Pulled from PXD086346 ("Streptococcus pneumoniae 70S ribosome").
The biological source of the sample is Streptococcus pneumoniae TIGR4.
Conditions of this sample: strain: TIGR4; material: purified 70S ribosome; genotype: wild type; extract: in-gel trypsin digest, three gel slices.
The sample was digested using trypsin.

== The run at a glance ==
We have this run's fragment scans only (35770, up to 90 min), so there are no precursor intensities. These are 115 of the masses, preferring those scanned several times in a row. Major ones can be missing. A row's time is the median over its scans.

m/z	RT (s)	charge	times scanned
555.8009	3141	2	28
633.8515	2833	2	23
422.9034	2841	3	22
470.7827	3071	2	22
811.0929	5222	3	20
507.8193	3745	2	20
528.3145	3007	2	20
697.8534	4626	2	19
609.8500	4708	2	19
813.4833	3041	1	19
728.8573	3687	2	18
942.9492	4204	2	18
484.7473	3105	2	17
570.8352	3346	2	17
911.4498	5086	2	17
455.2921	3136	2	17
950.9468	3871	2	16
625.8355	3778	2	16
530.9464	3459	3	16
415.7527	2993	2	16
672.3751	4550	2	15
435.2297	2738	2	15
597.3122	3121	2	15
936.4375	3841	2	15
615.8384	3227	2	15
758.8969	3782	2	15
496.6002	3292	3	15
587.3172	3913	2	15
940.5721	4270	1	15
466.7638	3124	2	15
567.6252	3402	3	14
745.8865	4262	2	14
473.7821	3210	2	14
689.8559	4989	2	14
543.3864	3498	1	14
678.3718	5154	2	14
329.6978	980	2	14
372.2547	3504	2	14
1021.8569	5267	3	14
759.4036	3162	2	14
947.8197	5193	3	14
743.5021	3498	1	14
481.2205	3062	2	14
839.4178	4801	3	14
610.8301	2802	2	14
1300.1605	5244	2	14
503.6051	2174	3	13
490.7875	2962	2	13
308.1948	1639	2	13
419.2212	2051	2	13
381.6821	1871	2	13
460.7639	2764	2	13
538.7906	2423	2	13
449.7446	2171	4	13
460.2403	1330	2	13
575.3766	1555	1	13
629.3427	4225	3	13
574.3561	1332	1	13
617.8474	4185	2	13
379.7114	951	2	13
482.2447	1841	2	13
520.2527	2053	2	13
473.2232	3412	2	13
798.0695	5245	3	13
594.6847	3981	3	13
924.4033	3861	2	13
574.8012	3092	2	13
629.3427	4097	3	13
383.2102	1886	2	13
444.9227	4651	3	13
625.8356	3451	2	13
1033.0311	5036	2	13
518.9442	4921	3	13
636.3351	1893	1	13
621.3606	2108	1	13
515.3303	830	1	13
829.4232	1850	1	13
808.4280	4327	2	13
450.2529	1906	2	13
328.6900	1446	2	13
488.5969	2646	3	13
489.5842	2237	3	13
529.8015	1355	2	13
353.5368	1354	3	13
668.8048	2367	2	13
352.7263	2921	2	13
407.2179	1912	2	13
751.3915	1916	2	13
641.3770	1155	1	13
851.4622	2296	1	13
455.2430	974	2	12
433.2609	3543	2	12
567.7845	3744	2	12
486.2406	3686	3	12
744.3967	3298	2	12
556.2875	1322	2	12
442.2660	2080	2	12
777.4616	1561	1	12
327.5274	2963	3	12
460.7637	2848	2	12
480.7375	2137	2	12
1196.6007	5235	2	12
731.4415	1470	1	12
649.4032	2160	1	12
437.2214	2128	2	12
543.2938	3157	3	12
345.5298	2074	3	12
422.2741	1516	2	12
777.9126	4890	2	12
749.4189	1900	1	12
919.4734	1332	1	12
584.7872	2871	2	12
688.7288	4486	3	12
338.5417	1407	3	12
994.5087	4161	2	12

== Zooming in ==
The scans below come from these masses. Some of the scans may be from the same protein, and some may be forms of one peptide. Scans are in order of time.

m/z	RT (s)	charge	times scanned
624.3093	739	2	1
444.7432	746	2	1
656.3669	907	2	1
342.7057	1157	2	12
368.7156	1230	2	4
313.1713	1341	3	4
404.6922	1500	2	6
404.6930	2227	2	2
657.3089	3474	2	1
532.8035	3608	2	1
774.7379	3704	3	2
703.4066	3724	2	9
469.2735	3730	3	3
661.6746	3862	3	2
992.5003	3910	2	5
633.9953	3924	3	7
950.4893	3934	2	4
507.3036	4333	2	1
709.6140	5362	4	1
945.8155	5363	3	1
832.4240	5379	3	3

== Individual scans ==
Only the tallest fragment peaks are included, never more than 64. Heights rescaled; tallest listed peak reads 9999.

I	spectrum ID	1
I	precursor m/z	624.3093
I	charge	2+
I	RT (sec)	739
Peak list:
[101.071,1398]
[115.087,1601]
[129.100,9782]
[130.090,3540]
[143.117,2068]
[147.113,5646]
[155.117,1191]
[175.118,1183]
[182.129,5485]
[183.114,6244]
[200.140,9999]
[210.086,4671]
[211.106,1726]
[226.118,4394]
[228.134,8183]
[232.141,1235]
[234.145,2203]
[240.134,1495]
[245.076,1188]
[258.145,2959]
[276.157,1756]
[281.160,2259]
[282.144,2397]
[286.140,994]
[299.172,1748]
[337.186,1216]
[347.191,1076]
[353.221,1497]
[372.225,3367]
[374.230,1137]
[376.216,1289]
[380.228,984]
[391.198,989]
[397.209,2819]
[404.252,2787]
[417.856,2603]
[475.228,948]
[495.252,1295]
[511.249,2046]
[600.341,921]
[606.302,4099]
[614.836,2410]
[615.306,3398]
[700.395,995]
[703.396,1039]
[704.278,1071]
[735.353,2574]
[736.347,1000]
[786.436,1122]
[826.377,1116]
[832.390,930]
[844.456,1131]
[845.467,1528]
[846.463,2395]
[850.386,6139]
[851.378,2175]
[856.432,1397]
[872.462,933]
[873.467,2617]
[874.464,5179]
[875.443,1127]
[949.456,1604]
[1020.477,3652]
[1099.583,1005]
Suggested sequence: QVAVDESDKEK
Reliability: near certain, 99%
Not ruled out: none in contention
Protein: ATP synthase subunit delta (atpH, P0A2Z4)
Fragment ions: 200.140 is a2, 228.134 is b2, 850.386 is y7, 147.113 is y1, 606.302 is y5, 1020.477 is y9, 615.306 is precursor-H2O^2, 258.145 is y2-H2O, 404.252 is y3, 735.353 is y6, 282.144 is b3-NH3, 281.160 is b3-H2O, 276.157 is y2, 299.172 is b3, 211.106 is b2-NH3, 949.456 is y8, 101.071 is a1, 495.252 is b5-H2O, 245.076 is int(DE), 286.140 is int(AVD), 380.228 is b4-H2O, 475.228 is y8^2

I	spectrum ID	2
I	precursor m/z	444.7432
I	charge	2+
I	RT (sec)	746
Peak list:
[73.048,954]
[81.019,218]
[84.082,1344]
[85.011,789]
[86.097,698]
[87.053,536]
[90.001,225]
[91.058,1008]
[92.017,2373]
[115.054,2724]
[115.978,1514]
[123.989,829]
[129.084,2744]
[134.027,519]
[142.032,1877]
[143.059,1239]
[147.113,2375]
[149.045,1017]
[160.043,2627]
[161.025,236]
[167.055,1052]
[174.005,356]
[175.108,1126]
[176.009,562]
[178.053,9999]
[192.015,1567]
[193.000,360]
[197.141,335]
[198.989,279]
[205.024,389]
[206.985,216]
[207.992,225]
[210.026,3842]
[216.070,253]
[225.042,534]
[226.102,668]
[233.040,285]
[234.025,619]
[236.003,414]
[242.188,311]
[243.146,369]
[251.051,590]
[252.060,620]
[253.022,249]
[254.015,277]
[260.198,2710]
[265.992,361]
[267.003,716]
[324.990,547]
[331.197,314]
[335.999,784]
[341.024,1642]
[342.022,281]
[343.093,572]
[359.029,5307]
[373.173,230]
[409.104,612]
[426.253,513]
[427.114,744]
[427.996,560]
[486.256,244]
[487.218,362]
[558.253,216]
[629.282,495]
Suggested sequence: AANKEDIK
Reliability: very likely, 85%
Not ruled out: none in contention
Protein: ATP-dependent zinc metalloprotease FtsH (ftsH, O69076)
Fragment ions: 260.198 is y2, 147.113 is y1, 84.082 is immonium K-NH3, 86.097 is immonium L/I, 629.282 is b6, 242.188 is y2-H2O, 486.256 is y4-H2O

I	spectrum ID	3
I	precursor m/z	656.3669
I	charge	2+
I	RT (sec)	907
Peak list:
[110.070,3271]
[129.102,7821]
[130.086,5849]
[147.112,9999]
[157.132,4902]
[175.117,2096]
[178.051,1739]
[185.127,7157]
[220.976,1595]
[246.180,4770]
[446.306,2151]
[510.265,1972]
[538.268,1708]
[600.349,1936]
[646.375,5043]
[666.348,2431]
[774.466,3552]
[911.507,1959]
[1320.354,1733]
Suggested sequence: LATDHKAEVTVK
Reliability: near certain, 99%
Not ruled out: none in contention
Protein: ATP-dependent zinc metalloprotease FtsH (ftsH, O69076)
Fragment ions: 147.112 is y1, 129.102 is y1-H2O, 185.127 is b2, 130.086 is y1-NH3, 646.375 is y6, 157.132 is a2, 246.180 is y2, 774.466 is y7, 110.070 is immonium H, 666.348 is b6

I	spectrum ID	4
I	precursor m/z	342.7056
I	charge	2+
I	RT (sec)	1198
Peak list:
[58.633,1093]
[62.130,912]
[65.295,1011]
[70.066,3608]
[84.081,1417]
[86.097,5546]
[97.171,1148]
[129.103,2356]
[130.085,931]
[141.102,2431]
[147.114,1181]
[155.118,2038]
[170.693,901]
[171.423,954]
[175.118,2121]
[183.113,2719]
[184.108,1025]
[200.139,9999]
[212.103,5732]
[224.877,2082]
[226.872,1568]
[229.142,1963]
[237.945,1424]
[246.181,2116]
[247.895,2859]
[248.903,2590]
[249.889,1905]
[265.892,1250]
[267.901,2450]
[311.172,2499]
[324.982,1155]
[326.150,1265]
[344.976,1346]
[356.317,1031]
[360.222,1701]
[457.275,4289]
Suggested sequence: no peptide assigned

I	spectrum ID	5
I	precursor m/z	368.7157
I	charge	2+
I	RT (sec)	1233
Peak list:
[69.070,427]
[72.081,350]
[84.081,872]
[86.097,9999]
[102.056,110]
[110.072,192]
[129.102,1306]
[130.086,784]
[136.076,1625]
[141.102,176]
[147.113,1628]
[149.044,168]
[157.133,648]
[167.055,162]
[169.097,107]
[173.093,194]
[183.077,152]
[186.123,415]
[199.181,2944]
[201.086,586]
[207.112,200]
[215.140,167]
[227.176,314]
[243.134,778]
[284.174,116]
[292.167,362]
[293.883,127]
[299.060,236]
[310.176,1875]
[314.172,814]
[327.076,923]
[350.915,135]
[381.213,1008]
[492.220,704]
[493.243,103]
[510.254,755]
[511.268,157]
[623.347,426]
Suggested sequence: unidentified

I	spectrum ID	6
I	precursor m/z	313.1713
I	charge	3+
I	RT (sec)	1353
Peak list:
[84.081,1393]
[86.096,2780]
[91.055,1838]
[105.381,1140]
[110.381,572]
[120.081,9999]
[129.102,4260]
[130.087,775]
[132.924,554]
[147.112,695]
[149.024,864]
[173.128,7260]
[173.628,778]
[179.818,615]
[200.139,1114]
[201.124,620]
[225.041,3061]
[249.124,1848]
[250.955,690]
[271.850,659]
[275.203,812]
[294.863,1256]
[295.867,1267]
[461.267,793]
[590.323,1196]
Suggested sequence: SLFEDAKK
Reliability: near certain, 99%
Not ruled out: none in contention
Protein: ATP-dependent zinc metalloprotease FtsH (ftsH, O69076)
Fragment ions: 120.081 is immonium F, 173.128 is a2, 129.102 is y1-H2O, 86.096 is immonium L/I, 84.081 is immonium K-NH3, 590.323 is y5, 200.139 is int(AK), 275.203 is y2, 461.267 is y4, 173.628 is y3^2, 130.087 is y1-NH3, 147.112 is y1, 201.124 is b2

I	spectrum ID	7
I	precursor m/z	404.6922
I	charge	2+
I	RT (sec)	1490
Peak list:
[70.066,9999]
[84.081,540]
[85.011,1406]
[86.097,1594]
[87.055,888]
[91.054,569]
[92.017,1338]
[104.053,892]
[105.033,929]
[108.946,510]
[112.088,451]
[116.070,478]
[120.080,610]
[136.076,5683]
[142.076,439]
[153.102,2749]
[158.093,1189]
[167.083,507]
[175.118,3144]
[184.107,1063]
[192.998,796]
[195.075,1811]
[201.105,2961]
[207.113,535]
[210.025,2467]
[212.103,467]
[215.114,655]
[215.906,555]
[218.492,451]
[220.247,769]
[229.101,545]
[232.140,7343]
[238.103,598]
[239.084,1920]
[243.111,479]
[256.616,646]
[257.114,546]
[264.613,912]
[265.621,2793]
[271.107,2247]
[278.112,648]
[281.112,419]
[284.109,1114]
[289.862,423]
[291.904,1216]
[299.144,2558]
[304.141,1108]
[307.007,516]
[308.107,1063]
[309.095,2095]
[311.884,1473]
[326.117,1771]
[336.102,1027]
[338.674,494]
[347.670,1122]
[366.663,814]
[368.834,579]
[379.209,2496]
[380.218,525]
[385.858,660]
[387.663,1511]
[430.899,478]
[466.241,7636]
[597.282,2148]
Suggested sequence: NPMSFGR
Reliability: near certain, 99%
Not ruled out: none in contention
Protein: ATP-dependent zinc metalloprotease FtsH (ftsH, O69076)
Fragment ions: 70.066 is immonium P, 466.241 is y4, 232.140 is y2, 175.118 is y1, 201.105 is int(PM-CO), 299.144 is y5^2, 379.209 is y3, 597.282 is y5, 195.075 is b2-NH3, 326.117 is b3-NH3, 158.093 is y1-NH3, 347.670 is y6^2, 184.107 is a2, 104.053 is immonium M, 87.055 is a1, 215.114 is y2-NH3, 120.080 is immonium F, 229.101 is int(PM), 212.103 is b2, 112.088 is immonium R-NH3

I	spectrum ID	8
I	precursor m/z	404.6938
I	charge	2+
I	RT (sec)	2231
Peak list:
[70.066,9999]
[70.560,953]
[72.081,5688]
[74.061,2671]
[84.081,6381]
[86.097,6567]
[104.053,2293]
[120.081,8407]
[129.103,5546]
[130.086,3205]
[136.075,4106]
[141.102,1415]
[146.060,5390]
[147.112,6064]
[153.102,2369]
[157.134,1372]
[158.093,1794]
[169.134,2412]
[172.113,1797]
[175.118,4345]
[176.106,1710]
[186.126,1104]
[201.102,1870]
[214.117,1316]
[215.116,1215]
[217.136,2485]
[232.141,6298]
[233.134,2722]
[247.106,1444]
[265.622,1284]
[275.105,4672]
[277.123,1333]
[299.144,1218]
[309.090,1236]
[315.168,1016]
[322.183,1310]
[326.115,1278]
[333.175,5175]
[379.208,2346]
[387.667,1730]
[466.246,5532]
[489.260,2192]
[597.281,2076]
The same precursor as scan 7, but 12 min later. Shared peaks include that scan's y1, y2, y3, y4, y5 and y5^2.
Suggested sequence: NPMSFGR
Reliability: near certain, 98%
Not ruled out: none in contention
Protein: ATP-dependent zinc metalloprotease FtsH (ftsH, O69076)
Fragment ions: 70.066 is immonium P, 120.081 is immonium F, 232.141 is y2, 466.246 is y4, 175.118 is y1, 379.208 is y3, 104.053 is immonium M, 597.281 is y5, 158.093 is y1-NH3, 326.115 is b3-NH3, 299.144 is y5^2, 215.116 is y2-NH3

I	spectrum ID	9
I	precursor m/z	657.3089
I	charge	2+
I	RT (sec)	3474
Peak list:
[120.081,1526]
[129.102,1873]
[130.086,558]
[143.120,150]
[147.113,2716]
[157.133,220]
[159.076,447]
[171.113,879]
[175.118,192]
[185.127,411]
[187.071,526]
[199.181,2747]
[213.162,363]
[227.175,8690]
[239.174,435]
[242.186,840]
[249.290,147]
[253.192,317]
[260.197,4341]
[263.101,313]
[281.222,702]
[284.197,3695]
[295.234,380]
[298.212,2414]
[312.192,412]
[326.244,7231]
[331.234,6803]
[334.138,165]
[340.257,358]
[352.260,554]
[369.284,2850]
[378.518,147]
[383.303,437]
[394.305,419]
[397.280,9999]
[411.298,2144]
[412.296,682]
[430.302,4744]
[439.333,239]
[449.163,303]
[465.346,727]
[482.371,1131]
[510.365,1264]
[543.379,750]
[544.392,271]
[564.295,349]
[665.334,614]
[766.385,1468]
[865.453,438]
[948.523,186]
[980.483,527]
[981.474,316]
Suggested sequence: DAFDVTTFNQR
Reliability: very likely, 90%
Not ruled out: none in contention
Protein: Transcriptional regulator (SP_0767, A0A0H2UPA1)
Fragment ions: 120.081 is immonium F, 766.385 is y6, 665.334 is y5, 980.483 is y8, 187.071 is b2, 159.076 is a2, 865.453 is y7, 564.295 is y4, 449.163 is b4, 175.118 is y1, 334.138 is b3

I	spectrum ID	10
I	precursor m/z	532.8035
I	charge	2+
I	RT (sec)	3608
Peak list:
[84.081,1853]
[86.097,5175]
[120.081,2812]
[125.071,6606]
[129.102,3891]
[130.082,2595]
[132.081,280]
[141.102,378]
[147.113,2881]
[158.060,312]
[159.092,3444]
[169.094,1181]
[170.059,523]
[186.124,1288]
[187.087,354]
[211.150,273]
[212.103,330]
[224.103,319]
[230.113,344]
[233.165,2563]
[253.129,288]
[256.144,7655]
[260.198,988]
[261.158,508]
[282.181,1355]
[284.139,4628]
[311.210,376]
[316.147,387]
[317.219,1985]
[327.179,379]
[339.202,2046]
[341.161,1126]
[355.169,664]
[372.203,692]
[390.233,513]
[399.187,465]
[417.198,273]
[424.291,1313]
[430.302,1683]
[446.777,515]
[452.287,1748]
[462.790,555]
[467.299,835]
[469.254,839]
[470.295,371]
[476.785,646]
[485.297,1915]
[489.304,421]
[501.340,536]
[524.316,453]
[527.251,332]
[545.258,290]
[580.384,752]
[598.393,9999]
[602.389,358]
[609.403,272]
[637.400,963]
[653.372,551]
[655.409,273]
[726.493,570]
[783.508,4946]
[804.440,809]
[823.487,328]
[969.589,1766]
Suggested sequence: IFSDLTQIK
Reliability: near certain, 99%
Not ruled out: none in contention
Protein: ATP synthase subunit delta (atpH, P0A2Z4)
Fragment ions: 86.097 is immonium L/I, 129.102 is y1-H2O, 147.113 is y1, 120.081 is immonium F, 233.165 is a2, 84.081 is immonium K-NH3, 260.198 is y2, 804.440 is y7, 261.158 is b2, 489.304 is y4, 602.389 is y5

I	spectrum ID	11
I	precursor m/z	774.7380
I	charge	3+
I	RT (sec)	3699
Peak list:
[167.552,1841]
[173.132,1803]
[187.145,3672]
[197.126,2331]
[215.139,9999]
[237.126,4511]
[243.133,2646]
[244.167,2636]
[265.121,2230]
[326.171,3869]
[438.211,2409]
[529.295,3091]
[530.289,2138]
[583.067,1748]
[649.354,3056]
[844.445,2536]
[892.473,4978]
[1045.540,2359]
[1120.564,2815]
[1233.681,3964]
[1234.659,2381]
Suggested sequence: ELTYQPNGSVIEVSGVYKNPK
Reliability: very likely, 90%
Not ruled out: none in contention
Protein: ATP-dependent zinc metalloprotease FtsH (ftsH, O69076)
Fragment ions: 215.139 is a2, 892.473 is y8, 1233.681 is y11, 326.171 is b3-H2O, 649.354 is y5, 243.133 is b2, 244.167 is y2, 844.445 is y16^2

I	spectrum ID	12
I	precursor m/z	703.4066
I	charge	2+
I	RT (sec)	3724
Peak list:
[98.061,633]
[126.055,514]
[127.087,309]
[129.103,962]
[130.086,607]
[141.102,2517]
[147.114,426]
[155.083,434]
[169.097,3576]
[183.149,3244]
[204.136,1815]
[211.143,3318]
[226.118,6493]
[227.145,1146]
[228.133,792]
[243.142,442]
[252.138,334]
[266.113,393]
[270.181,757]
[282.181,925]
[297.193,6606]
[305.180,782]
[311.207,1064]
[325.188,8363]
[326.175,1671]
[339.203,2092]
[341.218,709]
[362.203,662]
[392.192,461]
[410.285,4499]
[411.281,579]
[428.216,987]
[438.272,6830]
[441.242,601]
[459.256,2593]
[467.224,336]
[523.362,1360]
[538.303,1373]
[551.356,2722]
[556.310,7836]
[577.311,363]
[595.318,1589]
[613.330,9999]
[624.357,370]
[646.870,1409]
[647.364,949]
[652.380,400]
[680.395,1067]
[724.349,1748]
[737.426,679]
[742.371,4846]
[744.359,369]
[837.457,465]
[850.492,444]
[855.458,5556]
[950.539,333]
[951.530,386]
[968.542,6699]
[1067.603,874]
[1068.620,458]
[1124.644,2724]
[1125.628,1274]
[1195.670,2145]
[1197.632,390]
Suggested sequence: IPAGVLLEGPPGTGK
Reliability: near certain, 99%
Not ruled out: none in contention
Protein: ATP-dependent zinc metalloprotease FtsH (ftsH, O69076)
Fragment ions: 613.330 is y7, 325.188 is int(PAGV), 556.310 is y6, 438.272 is b5, 968.542 is y10, 226.118 is int(PAG), 855.458 is y9, 742.371 is y8, 169.097 is int(PA), 211.143 is b2, 183.149 is a2, 1124.644 is y12, 551.356 is b6, 459.256 is y5, 141.102 is int(PA-CO), 1195.670 is y13, 339.203 is b4, 204.136 is y2, 595.318 is y7-H2O, 646.870 is y14^2, 538.303 is y6-H2O, 523.362 is a6, 311.207 is a4, 129.103 is y1-H2O, 282.181 is b3, 1067.603 is y11, 228.133 is int(AGV), 305.180 is y3, 270.181 is int(GVL), 341.218 is int(AGVL), 362.203 is y4, 130.086 is y1-NH3, 441.242 is y5-H2O, 837.457 is y9-H2O, 850.492 is b9, 155.083 is int(GP), 147.114 is y1, 951.530 is y10-NH3, 950.539 is y10-H2O, 127.087 is int(GP-CO)

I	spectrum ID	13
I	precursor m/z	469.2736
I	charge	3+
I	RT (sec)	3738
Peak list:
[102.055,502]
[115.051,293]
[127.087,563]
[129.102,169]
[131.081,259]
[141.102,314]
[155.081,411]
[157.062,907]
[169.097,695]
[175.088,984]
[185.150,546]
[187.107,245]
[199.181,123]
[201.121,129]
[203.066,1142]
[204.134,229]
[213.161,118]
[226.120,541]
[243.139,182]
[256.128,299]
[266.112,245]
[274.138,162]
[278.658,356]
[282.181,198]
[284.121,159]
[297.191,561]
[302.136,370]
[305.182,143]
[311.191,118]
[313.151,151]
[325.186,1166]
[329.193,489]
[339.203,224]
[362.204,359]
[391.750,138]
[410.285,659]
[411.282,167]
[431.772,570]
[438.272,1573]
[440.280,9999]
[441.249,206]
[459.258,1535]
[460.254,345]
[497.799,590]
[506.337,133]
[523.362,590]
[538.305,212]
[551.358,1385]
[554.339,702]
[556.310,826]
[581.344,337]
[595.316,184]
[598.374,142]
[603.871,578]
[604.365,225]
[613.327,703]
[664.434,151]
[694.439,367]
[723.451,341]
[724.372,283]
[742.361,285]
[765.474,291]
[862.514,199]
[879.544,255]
The same neutral mass as scan 12, in a different charge state and at about the same time. Shared peaks include that scan's b5, b6, y2, y3, y4, y5, y6 and y7.
Suggested sequence: IPAGVLLEGPPGTGK
Reliability: near certain, 99%
Not ruled out: none in contention
Protein: ATP-dependent zinc metalloprotease FtsH (ftsH, O69076)
Fragment ions: 438.272 is b5, 459.258 is y5, 551.358 is b6, 325.186 is int(PAGV), 556.310 is y6, 613.327 is y7, 523.362 is a6, 226.120 is int(PAG), 102.055 is immonium E, 362.204 is y4, 278.658 is y6^2, 256.128 is int(PGT), 724.372 is y8-H2O, 266.112 is int(EGP-H2O), 187.107 is y2-NH3, 204.134 is y2, 339.203 is b4, 538.305 is y6-H2O, 441.249 is y5-H2O, 282.181 is b3, 595.316 is y7-H2O, 129.102 is y1-H2O, 284.121 is int(EGP), 313.151 is int(PGTG), 664.434 is b7, 305.182 is y3

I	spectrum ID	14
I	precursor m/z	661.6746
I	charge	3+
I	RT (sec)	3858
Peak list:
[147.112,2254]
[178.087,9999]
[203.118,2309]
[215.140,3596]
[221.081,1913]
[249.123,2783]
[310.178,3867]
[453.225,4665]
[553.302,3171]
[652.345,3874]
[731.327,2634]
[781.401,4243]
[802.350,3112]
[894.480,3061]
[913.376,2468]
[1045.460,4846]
Suggested sequence: ELTYQPNGSVIEVSGVYK
Reliability: very likely, 90%
Not ruled out: none in contention
Protein: ATP-dependent zinc metalloprotease FtsH (ftsH, O69076)
Fragment ions: 781.401 is y7, 310.178 is y2, 215.140 is a2, 553.302 is y5, 894.480 is y8, 147.112 is y1

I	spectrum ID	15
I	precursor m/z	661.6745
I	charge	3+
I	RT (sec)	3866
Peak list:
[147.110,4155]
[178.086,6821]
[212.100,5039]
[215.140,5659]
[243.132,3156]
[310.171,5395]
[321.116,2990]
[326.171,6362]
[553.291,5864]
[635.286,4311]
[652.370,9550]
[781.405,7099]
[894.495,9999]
The same precursor as scan 14 and at about the same time. Shared peaks include that scan's y1, y2, y5, y7 and y8.
Suggested sequence: ELTYQPNGSVIEVSGVYK
Reliability: very likely, 90%
Not ruled out: none in contention
Protein: ATP-dependent zinc metalloprotease FtsH (ftsH, O69076)
Fragment ions: 894.495 is y8, 652.370 is y6, 781.405 is y7, 326.171 is b3-H2O, 553.291 is y5, 215.140 is a2, 310.171 is y2, 212.100 is int(PN), 147.110 is y1, 243.132 is b2

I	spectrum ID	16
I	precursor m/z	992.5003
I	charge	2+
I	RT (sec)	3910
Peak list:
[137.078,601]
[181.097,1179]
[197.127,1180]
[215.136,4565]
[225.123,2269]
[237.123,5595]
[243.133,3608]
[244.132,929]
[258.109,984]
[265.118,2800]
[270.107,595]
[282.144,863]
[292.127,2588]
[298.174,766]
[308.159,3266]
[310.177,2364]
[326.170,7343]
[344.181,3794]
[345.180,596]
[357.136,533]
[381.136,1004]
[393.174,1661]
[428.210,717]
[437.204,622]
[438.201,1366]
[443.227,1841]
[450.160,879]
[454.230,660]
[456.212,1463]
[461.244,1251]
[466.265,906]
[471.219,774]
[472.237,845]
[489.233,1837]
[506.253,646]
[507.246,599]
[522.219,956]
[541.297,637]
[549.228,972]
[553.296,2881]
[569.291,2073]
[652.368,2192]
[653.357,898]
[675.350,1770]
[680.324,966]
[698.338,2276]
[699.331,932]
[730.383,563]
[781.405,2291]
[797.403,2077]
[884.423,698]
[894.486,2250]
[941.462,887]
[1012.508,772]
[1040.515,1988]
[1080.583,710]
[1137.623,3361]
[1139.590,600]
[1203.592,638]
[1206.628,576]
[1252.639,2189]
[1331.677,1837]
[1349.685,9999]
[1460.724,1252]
Relative to scan 14, this peptide measures about 0.98 Da heavier. The peaks in common include scan 14's y2, y5, y7 and y8.
Suggested sequence: ELTYQPN[Deamidated]GSVIEVSGVYK
Reliability: near certain, 99%
Not ruled out: none in contention
Protein: ATP-dependent zinc metalloprotease FtsH (ftsH, O69076)
Fragment ions: 1349.685 is y13, 326.170 is b3-H2O, 237.123 is int(TY-CO), 215.136 is a2, 344.181 is b3, 243.133 is b2, 1137.623 is y11, 553.296 is y5, 265.118 is int(TY), 292.127 is int(YQ), 310.177 is y2, 781.405 is y7, 225.123 is b2-H2O, 894.486 is y8, 652.368 is y6, 1252.639 is y12, 569.291 is int(PN[Deamidated]GSVI), 489.233 is b4-H2O, 1331.677 is y13-H2O, 675.350 is y13^2, 393.174 is int(TYQ), 1460.724 is y14-NH3, 466.265 is y4, 1080.583 is y10, 1203.592 is b11, 507.246 is b4, 270.107 is int(PN[Deamidated]G), 730.383 is y14-H2O^2

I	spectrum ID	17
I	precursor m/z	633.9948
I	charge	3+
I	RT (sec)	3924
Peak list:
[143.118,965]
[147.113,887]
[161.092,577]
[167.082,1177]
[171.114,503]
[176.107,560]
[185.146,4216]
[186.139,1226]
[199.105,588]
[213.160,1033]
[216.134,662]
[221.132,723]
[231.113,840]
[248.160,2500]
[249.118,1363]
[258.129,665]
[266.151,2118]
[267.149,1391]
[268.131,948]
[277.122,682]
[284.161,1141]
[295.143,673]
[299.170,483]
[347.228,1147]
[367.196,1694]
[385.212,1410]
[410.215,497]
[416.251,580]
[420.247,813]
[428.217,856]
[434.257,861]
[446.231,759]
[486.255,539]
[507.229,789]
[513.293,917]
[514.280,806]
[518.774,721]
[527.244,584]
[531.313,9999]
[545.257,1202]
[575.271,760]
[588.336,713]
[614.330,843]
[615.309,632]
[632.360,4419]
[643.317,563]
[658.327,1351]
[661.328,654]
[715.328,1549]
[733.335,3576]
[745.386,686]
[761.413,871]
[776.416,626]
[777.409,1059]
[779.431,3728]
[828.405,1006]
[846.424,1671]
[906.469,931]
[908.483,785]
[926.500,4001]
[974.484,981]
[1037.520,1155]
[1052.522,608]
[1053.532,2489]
Suggested sequence: TSKEETGIQFFTPSVTK
Reliability: near certain, 99%
Not ruled out: none in contention
Protein: ATP-dependent zinc metalloprotease FtsH (ftsH, O69076)
Fragment ions: 531.313 is y5, 632.360 is y6, 926.500 is y8, 779.431 is y7, 733.335 is b7, 248.160 is y2, 266.151 is int(PSV-H2O), 846.424 is b8, 715.328 is b7-H2O, 267.149 is int(FF-CO), 1037.520 is y9-NH3, 347.228 is y3, 284.161 is int(PSV), 828.405 is b8-H2O, 974.484 is b9, 143.118 is int(GI-CO), 147.113 is y1, 761.413 is y7-H2O, 434.257 is y4, 428.217 is b4-H2O, 514.280 is y5-NH3, 908.483 is y8-H2O, 575.271 is b5, 446.231 is b4, 518.774 is y9-H2O^2, 295.143 is int(FF), 216.134 is int(SK), 416.251 is y4-H2O, 161.092 is a2, 171.114 is int(GI), 299.170 is b3-H2O

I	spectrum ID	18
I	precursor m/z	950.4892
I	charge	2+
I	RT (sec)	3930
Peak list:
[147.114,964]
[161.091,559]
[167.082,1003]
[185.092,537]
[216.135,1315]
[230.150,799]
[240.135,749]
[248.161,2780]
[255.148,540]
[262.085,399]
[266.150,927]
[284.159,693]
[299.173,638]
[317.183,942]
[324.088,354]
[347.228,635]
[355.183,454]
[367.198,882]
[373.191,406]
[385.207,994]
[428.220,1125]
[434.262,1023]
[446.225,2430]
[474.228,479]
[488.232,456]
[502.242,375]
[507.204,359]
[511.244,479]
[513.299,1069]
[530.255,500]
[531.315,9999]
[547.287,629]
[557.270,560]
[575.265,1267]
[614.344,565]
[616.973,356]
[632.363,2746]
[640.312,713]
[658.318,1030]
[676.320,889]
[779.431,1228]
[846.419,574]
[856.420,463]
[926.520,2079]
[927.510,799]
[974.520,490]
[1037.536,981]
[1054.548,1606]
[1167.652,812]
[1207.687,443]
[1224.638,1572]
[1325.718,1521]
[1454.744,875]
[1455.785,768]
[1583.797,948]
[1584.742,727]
Same neutral mass as scan 17, at another charge and at about the same time. The peaks in common include that scan's b8, y1, y2, y3, y4, y5, y6 and y7.
Suggested sequence: TSKEETGIQFFTPSVTK
Reliability: near certain, 99%
Not ruled out: none in contention
Protein: ATP-dependent zinc metalloprotease FtsH (ftsH, O69076)
Fragment ions: 531.315 is y5, 248.161 is y2, 632.363 is y6, 446.225 is b4, 1054.548 is y9, 1224.638 is y11, 1325.718 is y12, 216.135 is int(SK), 575.265 is b5, 779.431 is y7, 428.220 is b4-H2O, 513.299 is y5-H2O, 434.262 is y4, 167.082 is int(PS-H2O), 385.207 is int(TPSV), 1037.536 is y9-NH3, 147.114 is y1, 1583.797 is y14, 317.183 is b3, 266.150 is int(PSV-H2O), 676.320 is b6, 1454.744 is y13, 1167.652 is y10, 230.150 is y2-H2O, 284.159 is int(PSV), 299.173 is b3-H2O, 347.228 is y3, 846.419 is b8, 614.344 is y6-H2O, 161.091 is a2, 185.092 is int(PS)

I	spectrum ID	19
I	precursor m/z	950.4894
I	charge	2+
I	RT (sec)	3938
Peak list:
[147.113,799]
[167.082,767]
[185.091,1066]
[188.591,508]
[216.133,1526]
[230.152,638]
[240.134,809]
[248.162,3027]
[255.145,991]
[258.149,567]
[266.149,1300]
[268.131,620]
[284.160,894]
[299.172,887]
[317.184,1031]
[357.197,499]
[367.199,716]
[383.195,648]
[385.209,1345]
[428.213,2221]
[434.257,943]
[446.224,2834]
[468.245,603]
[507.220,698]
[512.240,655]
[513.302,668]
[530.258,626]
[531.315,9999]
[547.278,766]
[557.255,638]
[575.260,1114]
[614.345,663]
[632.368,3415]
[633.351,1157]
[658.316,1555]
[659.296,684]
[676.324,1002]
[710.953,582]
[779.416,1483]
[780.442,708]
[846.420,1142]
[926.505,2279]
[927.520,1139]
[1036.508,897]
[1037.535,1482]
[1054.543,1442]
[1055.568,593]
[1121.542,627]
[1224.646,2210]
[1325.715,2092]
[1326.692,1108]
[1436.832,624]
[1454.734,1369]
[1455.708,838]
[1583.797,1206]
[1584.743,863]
The same precursor as scan 18 and at about the same time. The peaks in common include that scan's y5, y6, y7, y9, y11, y12, y13 and y14.
Suggested sequence: TSKEETGIQFFTPSVTK
Reliability: near certain, 99%
Not ruled out: none in contention
Protein: ATP-dependent zinc metalloprotease FtsH (ftsH, O69076)
Fragment ions: 531.315 is y5, 632.368 is y6, 248.162 is y2, 446.224 is b4, 926.505 is y8, 428.213 is b4-H2O, 1224.646 is y11, 1325.715 is y12, 658.316 is b6-H2O, 216.133 is int(SK), 779.416 is y7, 1037.535 is y9-NH3, 1054.543 is y9, 1454.734 is y13, 385.209 is int(TPSV), 266.149 is int(PSV-H2O), 1583.797 is y14, 846.420 is b8, 575.260 is b5, 185.091 is int(PS), 317.184 is b3, 676.324 is b6, 434.257 is y4, 284.160 is int(PSV), 299.172 is b3-H2O, 147.113 is y1, 167.082 is int(PS-H2O), 659.296 is b6-NH3, 513.302 is y5-H2O, 614.345 is y6-H2O, 557.255 is b5-H2O, 230.152 is y2-H2O, 1121.542 is b10

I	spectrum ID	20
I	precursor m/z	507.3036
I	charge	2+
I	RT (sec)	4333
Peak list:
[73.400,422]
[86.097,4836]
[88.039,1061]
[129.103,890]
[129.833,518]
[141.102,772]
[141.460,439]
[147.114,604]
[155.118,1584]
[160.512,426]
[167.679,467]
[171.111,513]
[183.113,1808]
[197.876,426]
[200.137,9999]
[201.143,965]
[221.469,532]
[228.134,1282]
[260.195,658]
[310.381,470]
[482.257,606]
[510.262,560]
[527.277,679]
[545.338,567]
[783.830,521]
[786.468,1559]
Suggested sequence: NIGLENLLK
Reliability: very likely, 95%
Not ruled out: none in contention
Protein: SP-0191-like C-terminal domain-containing protein (SP_0191, A0A0H2UNC7)
Fragment ions: 200.137 is a2, 86.097 is immonium L/I, 786.468 is y7, 228.134 is b2, 527.277 is b5, 260.195 is y2, 147.114 is y1, 510.262 is b5-NH3, 171.111 is int(IG)

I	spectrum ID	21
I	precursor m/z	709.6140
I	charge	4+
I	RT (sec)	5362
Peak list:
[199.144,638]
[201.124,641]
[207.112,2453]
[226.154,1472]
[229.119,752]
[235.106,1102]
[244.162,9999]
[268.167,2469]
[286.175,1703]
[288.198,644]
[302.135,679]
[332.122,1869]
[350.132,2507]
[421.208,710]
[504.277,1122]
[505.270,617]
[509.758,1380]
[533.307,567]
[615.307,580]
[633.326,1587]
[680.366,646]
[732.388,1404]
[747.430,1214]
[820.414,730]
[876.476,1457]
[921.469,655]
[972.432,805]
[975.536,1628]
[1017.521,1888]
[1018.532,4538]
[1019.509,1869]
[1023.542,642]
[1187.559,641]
Suggested sequence: FSDVAGAEEEKQELVEVVEFLKDPK
Reliability: very likely, 90%
Not ruled out: none in contention
Protein: ATP-dependent zinc metalloprotease FtsH (ftsH, O69076)
Fragment ions: 244.162 is y2, 350.132 is b3, 207.112 is a2, 332.122 is b3-H2O, 975.536 is y8, 226.154 is y2-H2O, 876.476 is y7, 747.430 is y6, 504.277 is int(FLKD), 235.106 is b2

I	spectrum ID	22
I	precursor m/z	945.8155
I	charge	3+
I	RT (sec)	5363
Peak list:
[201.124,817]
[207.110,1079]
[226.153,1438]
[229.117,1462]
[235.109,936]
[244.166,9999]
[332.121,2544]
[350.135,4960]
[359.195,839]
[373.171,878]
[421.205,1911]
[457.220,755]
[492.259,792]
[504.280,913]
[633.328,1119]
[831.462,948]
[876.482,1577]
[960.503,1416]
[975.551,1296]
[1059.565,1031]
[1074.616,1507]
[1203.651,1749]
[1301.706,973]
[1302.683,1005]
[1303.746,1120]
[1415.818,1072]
The same neutral mass as scan 21, in a different charge state and at about the same time. Shared peaks include that scan's b2, b3, y2, y7 and y8.
Suggested sequence: FSDVAGAEEEKQELVEVVEFLKDPK
Reliability: very likely, 90%
Not ruled out: none in contention
Protein: ATP-dependent zinc metalloprotease FtsH (ftsH, O69076)
Fragment ions: 244.166 is y2, 350.135 is b3, 332.121 is b3-H2O, 1203.651 is y10, 876.482 is y7, 1074.616 is y9, 229.117 is int(VE), 226.153 is y2-H2O, 975.551 is y8, 207.110 is a2, 1415.818 is y12, 235.109 is b2, 504.280 is int(FLKD), 373.171 is int(SDVA), 359.195 is y3, 201.124 is int(VE-CO)

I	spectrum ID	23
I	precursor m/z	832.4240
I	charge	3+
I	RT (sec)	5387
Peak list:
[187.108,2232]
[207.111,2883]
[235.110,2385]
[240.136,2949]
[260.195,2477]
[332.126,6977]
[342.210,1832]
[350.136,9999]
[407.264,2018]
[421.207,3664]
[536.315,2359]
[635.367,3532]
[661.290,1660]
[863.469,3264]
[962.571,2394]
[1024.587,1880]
Against scan 22, this peptide measures about 340.17 Da lighter. The peaks in common include that scan's b2 and b3. Shifted by that mass: scan 22's y7 to 536.315 (y4 here), y8 to 635.367 (y5 here).
Suggested sequence: FSDVAGAEEEKQELVEVVEFLK
Reliability: very likely, 90%
Not ruled out: none in contention
Protein: ATP-dependent zinc metalloprotease FtsH (ftsH, O69076)
Fragment ions: 350.136 is b3, 332.126 is b3-H2O, 635.367 is y5, 207.111 is a2, 260.195 is y2, 962.571 is y8, 235.110 is b2, 536.315 is y4, 407.264 is y3

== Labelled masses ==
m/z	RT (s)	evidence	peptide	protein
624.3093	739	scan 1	QVAVDESDKEK	atpH
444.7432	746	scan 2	AANKEDIK	ftsH
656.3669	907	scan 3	LATDHKAEVTVK	ftsH
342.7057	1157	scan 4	unassigned	-
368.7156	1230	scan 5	unassigned	-
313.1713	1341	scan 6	SLFEDAKK	ftsH
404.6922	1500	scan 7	NPMSFGR	ftsH
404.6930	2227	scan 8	NPMSFGR	ftsH
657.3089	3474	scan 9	DAFDVTTFNQR	Transcriptional regulator (A0A0H2UPA1)
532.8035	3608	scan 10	IFSDLTQIK	atpH
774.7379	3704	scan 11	ELTYQPNGSVIEVSGVYKNPK	ftsH
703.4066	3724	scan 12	IPAGVLLEGPPGTGK	ftsH
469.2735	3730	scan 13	IPAGVLLEGPPGTGK	ftsH
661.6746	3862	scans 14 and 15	ELTYQPNGSVIEVSGVYK	ftsH
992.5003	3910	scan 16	ELTYQPN[Deamidated]GSVIEVSGVYK	ftsH
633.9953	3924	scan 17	TSKEETGIQFFTPSVTK	ftsH
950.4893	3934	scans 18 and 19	TSKEETGIQFFTPSVTK	ftsH
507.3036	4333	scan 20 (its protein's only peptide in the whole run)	NIGLENLLK	SP-0191-like C-terminal domain-containing protein (A0A0H2UNC7) (rests on one peptide)
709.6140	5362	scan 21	FSDVAGAEEEKQELVEVVEFLKDPK	ftsH
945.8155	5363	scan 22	FSDVAGAEEEKQELVEVVEFLKDPK	ftsH
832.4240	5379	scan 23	FSDVAGAEEEKQELVEVVEFLK	ftsH

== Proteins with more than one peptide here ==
- Scans 1 and 10: 2 peptides of ATP synthase subunit delta (atpH, P0A2Z4). These scans cover residues 29-37 and 51-61 of its 178 residues.
- Scans 2, 3, 6, 7, 8, 11, 12, 13, 14, 15, 16, 17, 18, 19, 21, 22 and 23: 10 peptides of ATP-dependent zinc metalloprotease FtsH (ftsH, O69076). These scans cover residues 57-94, 115-126, 165-171, 176-183, 186-210, 219-233 and 270-277 of its 652 residues.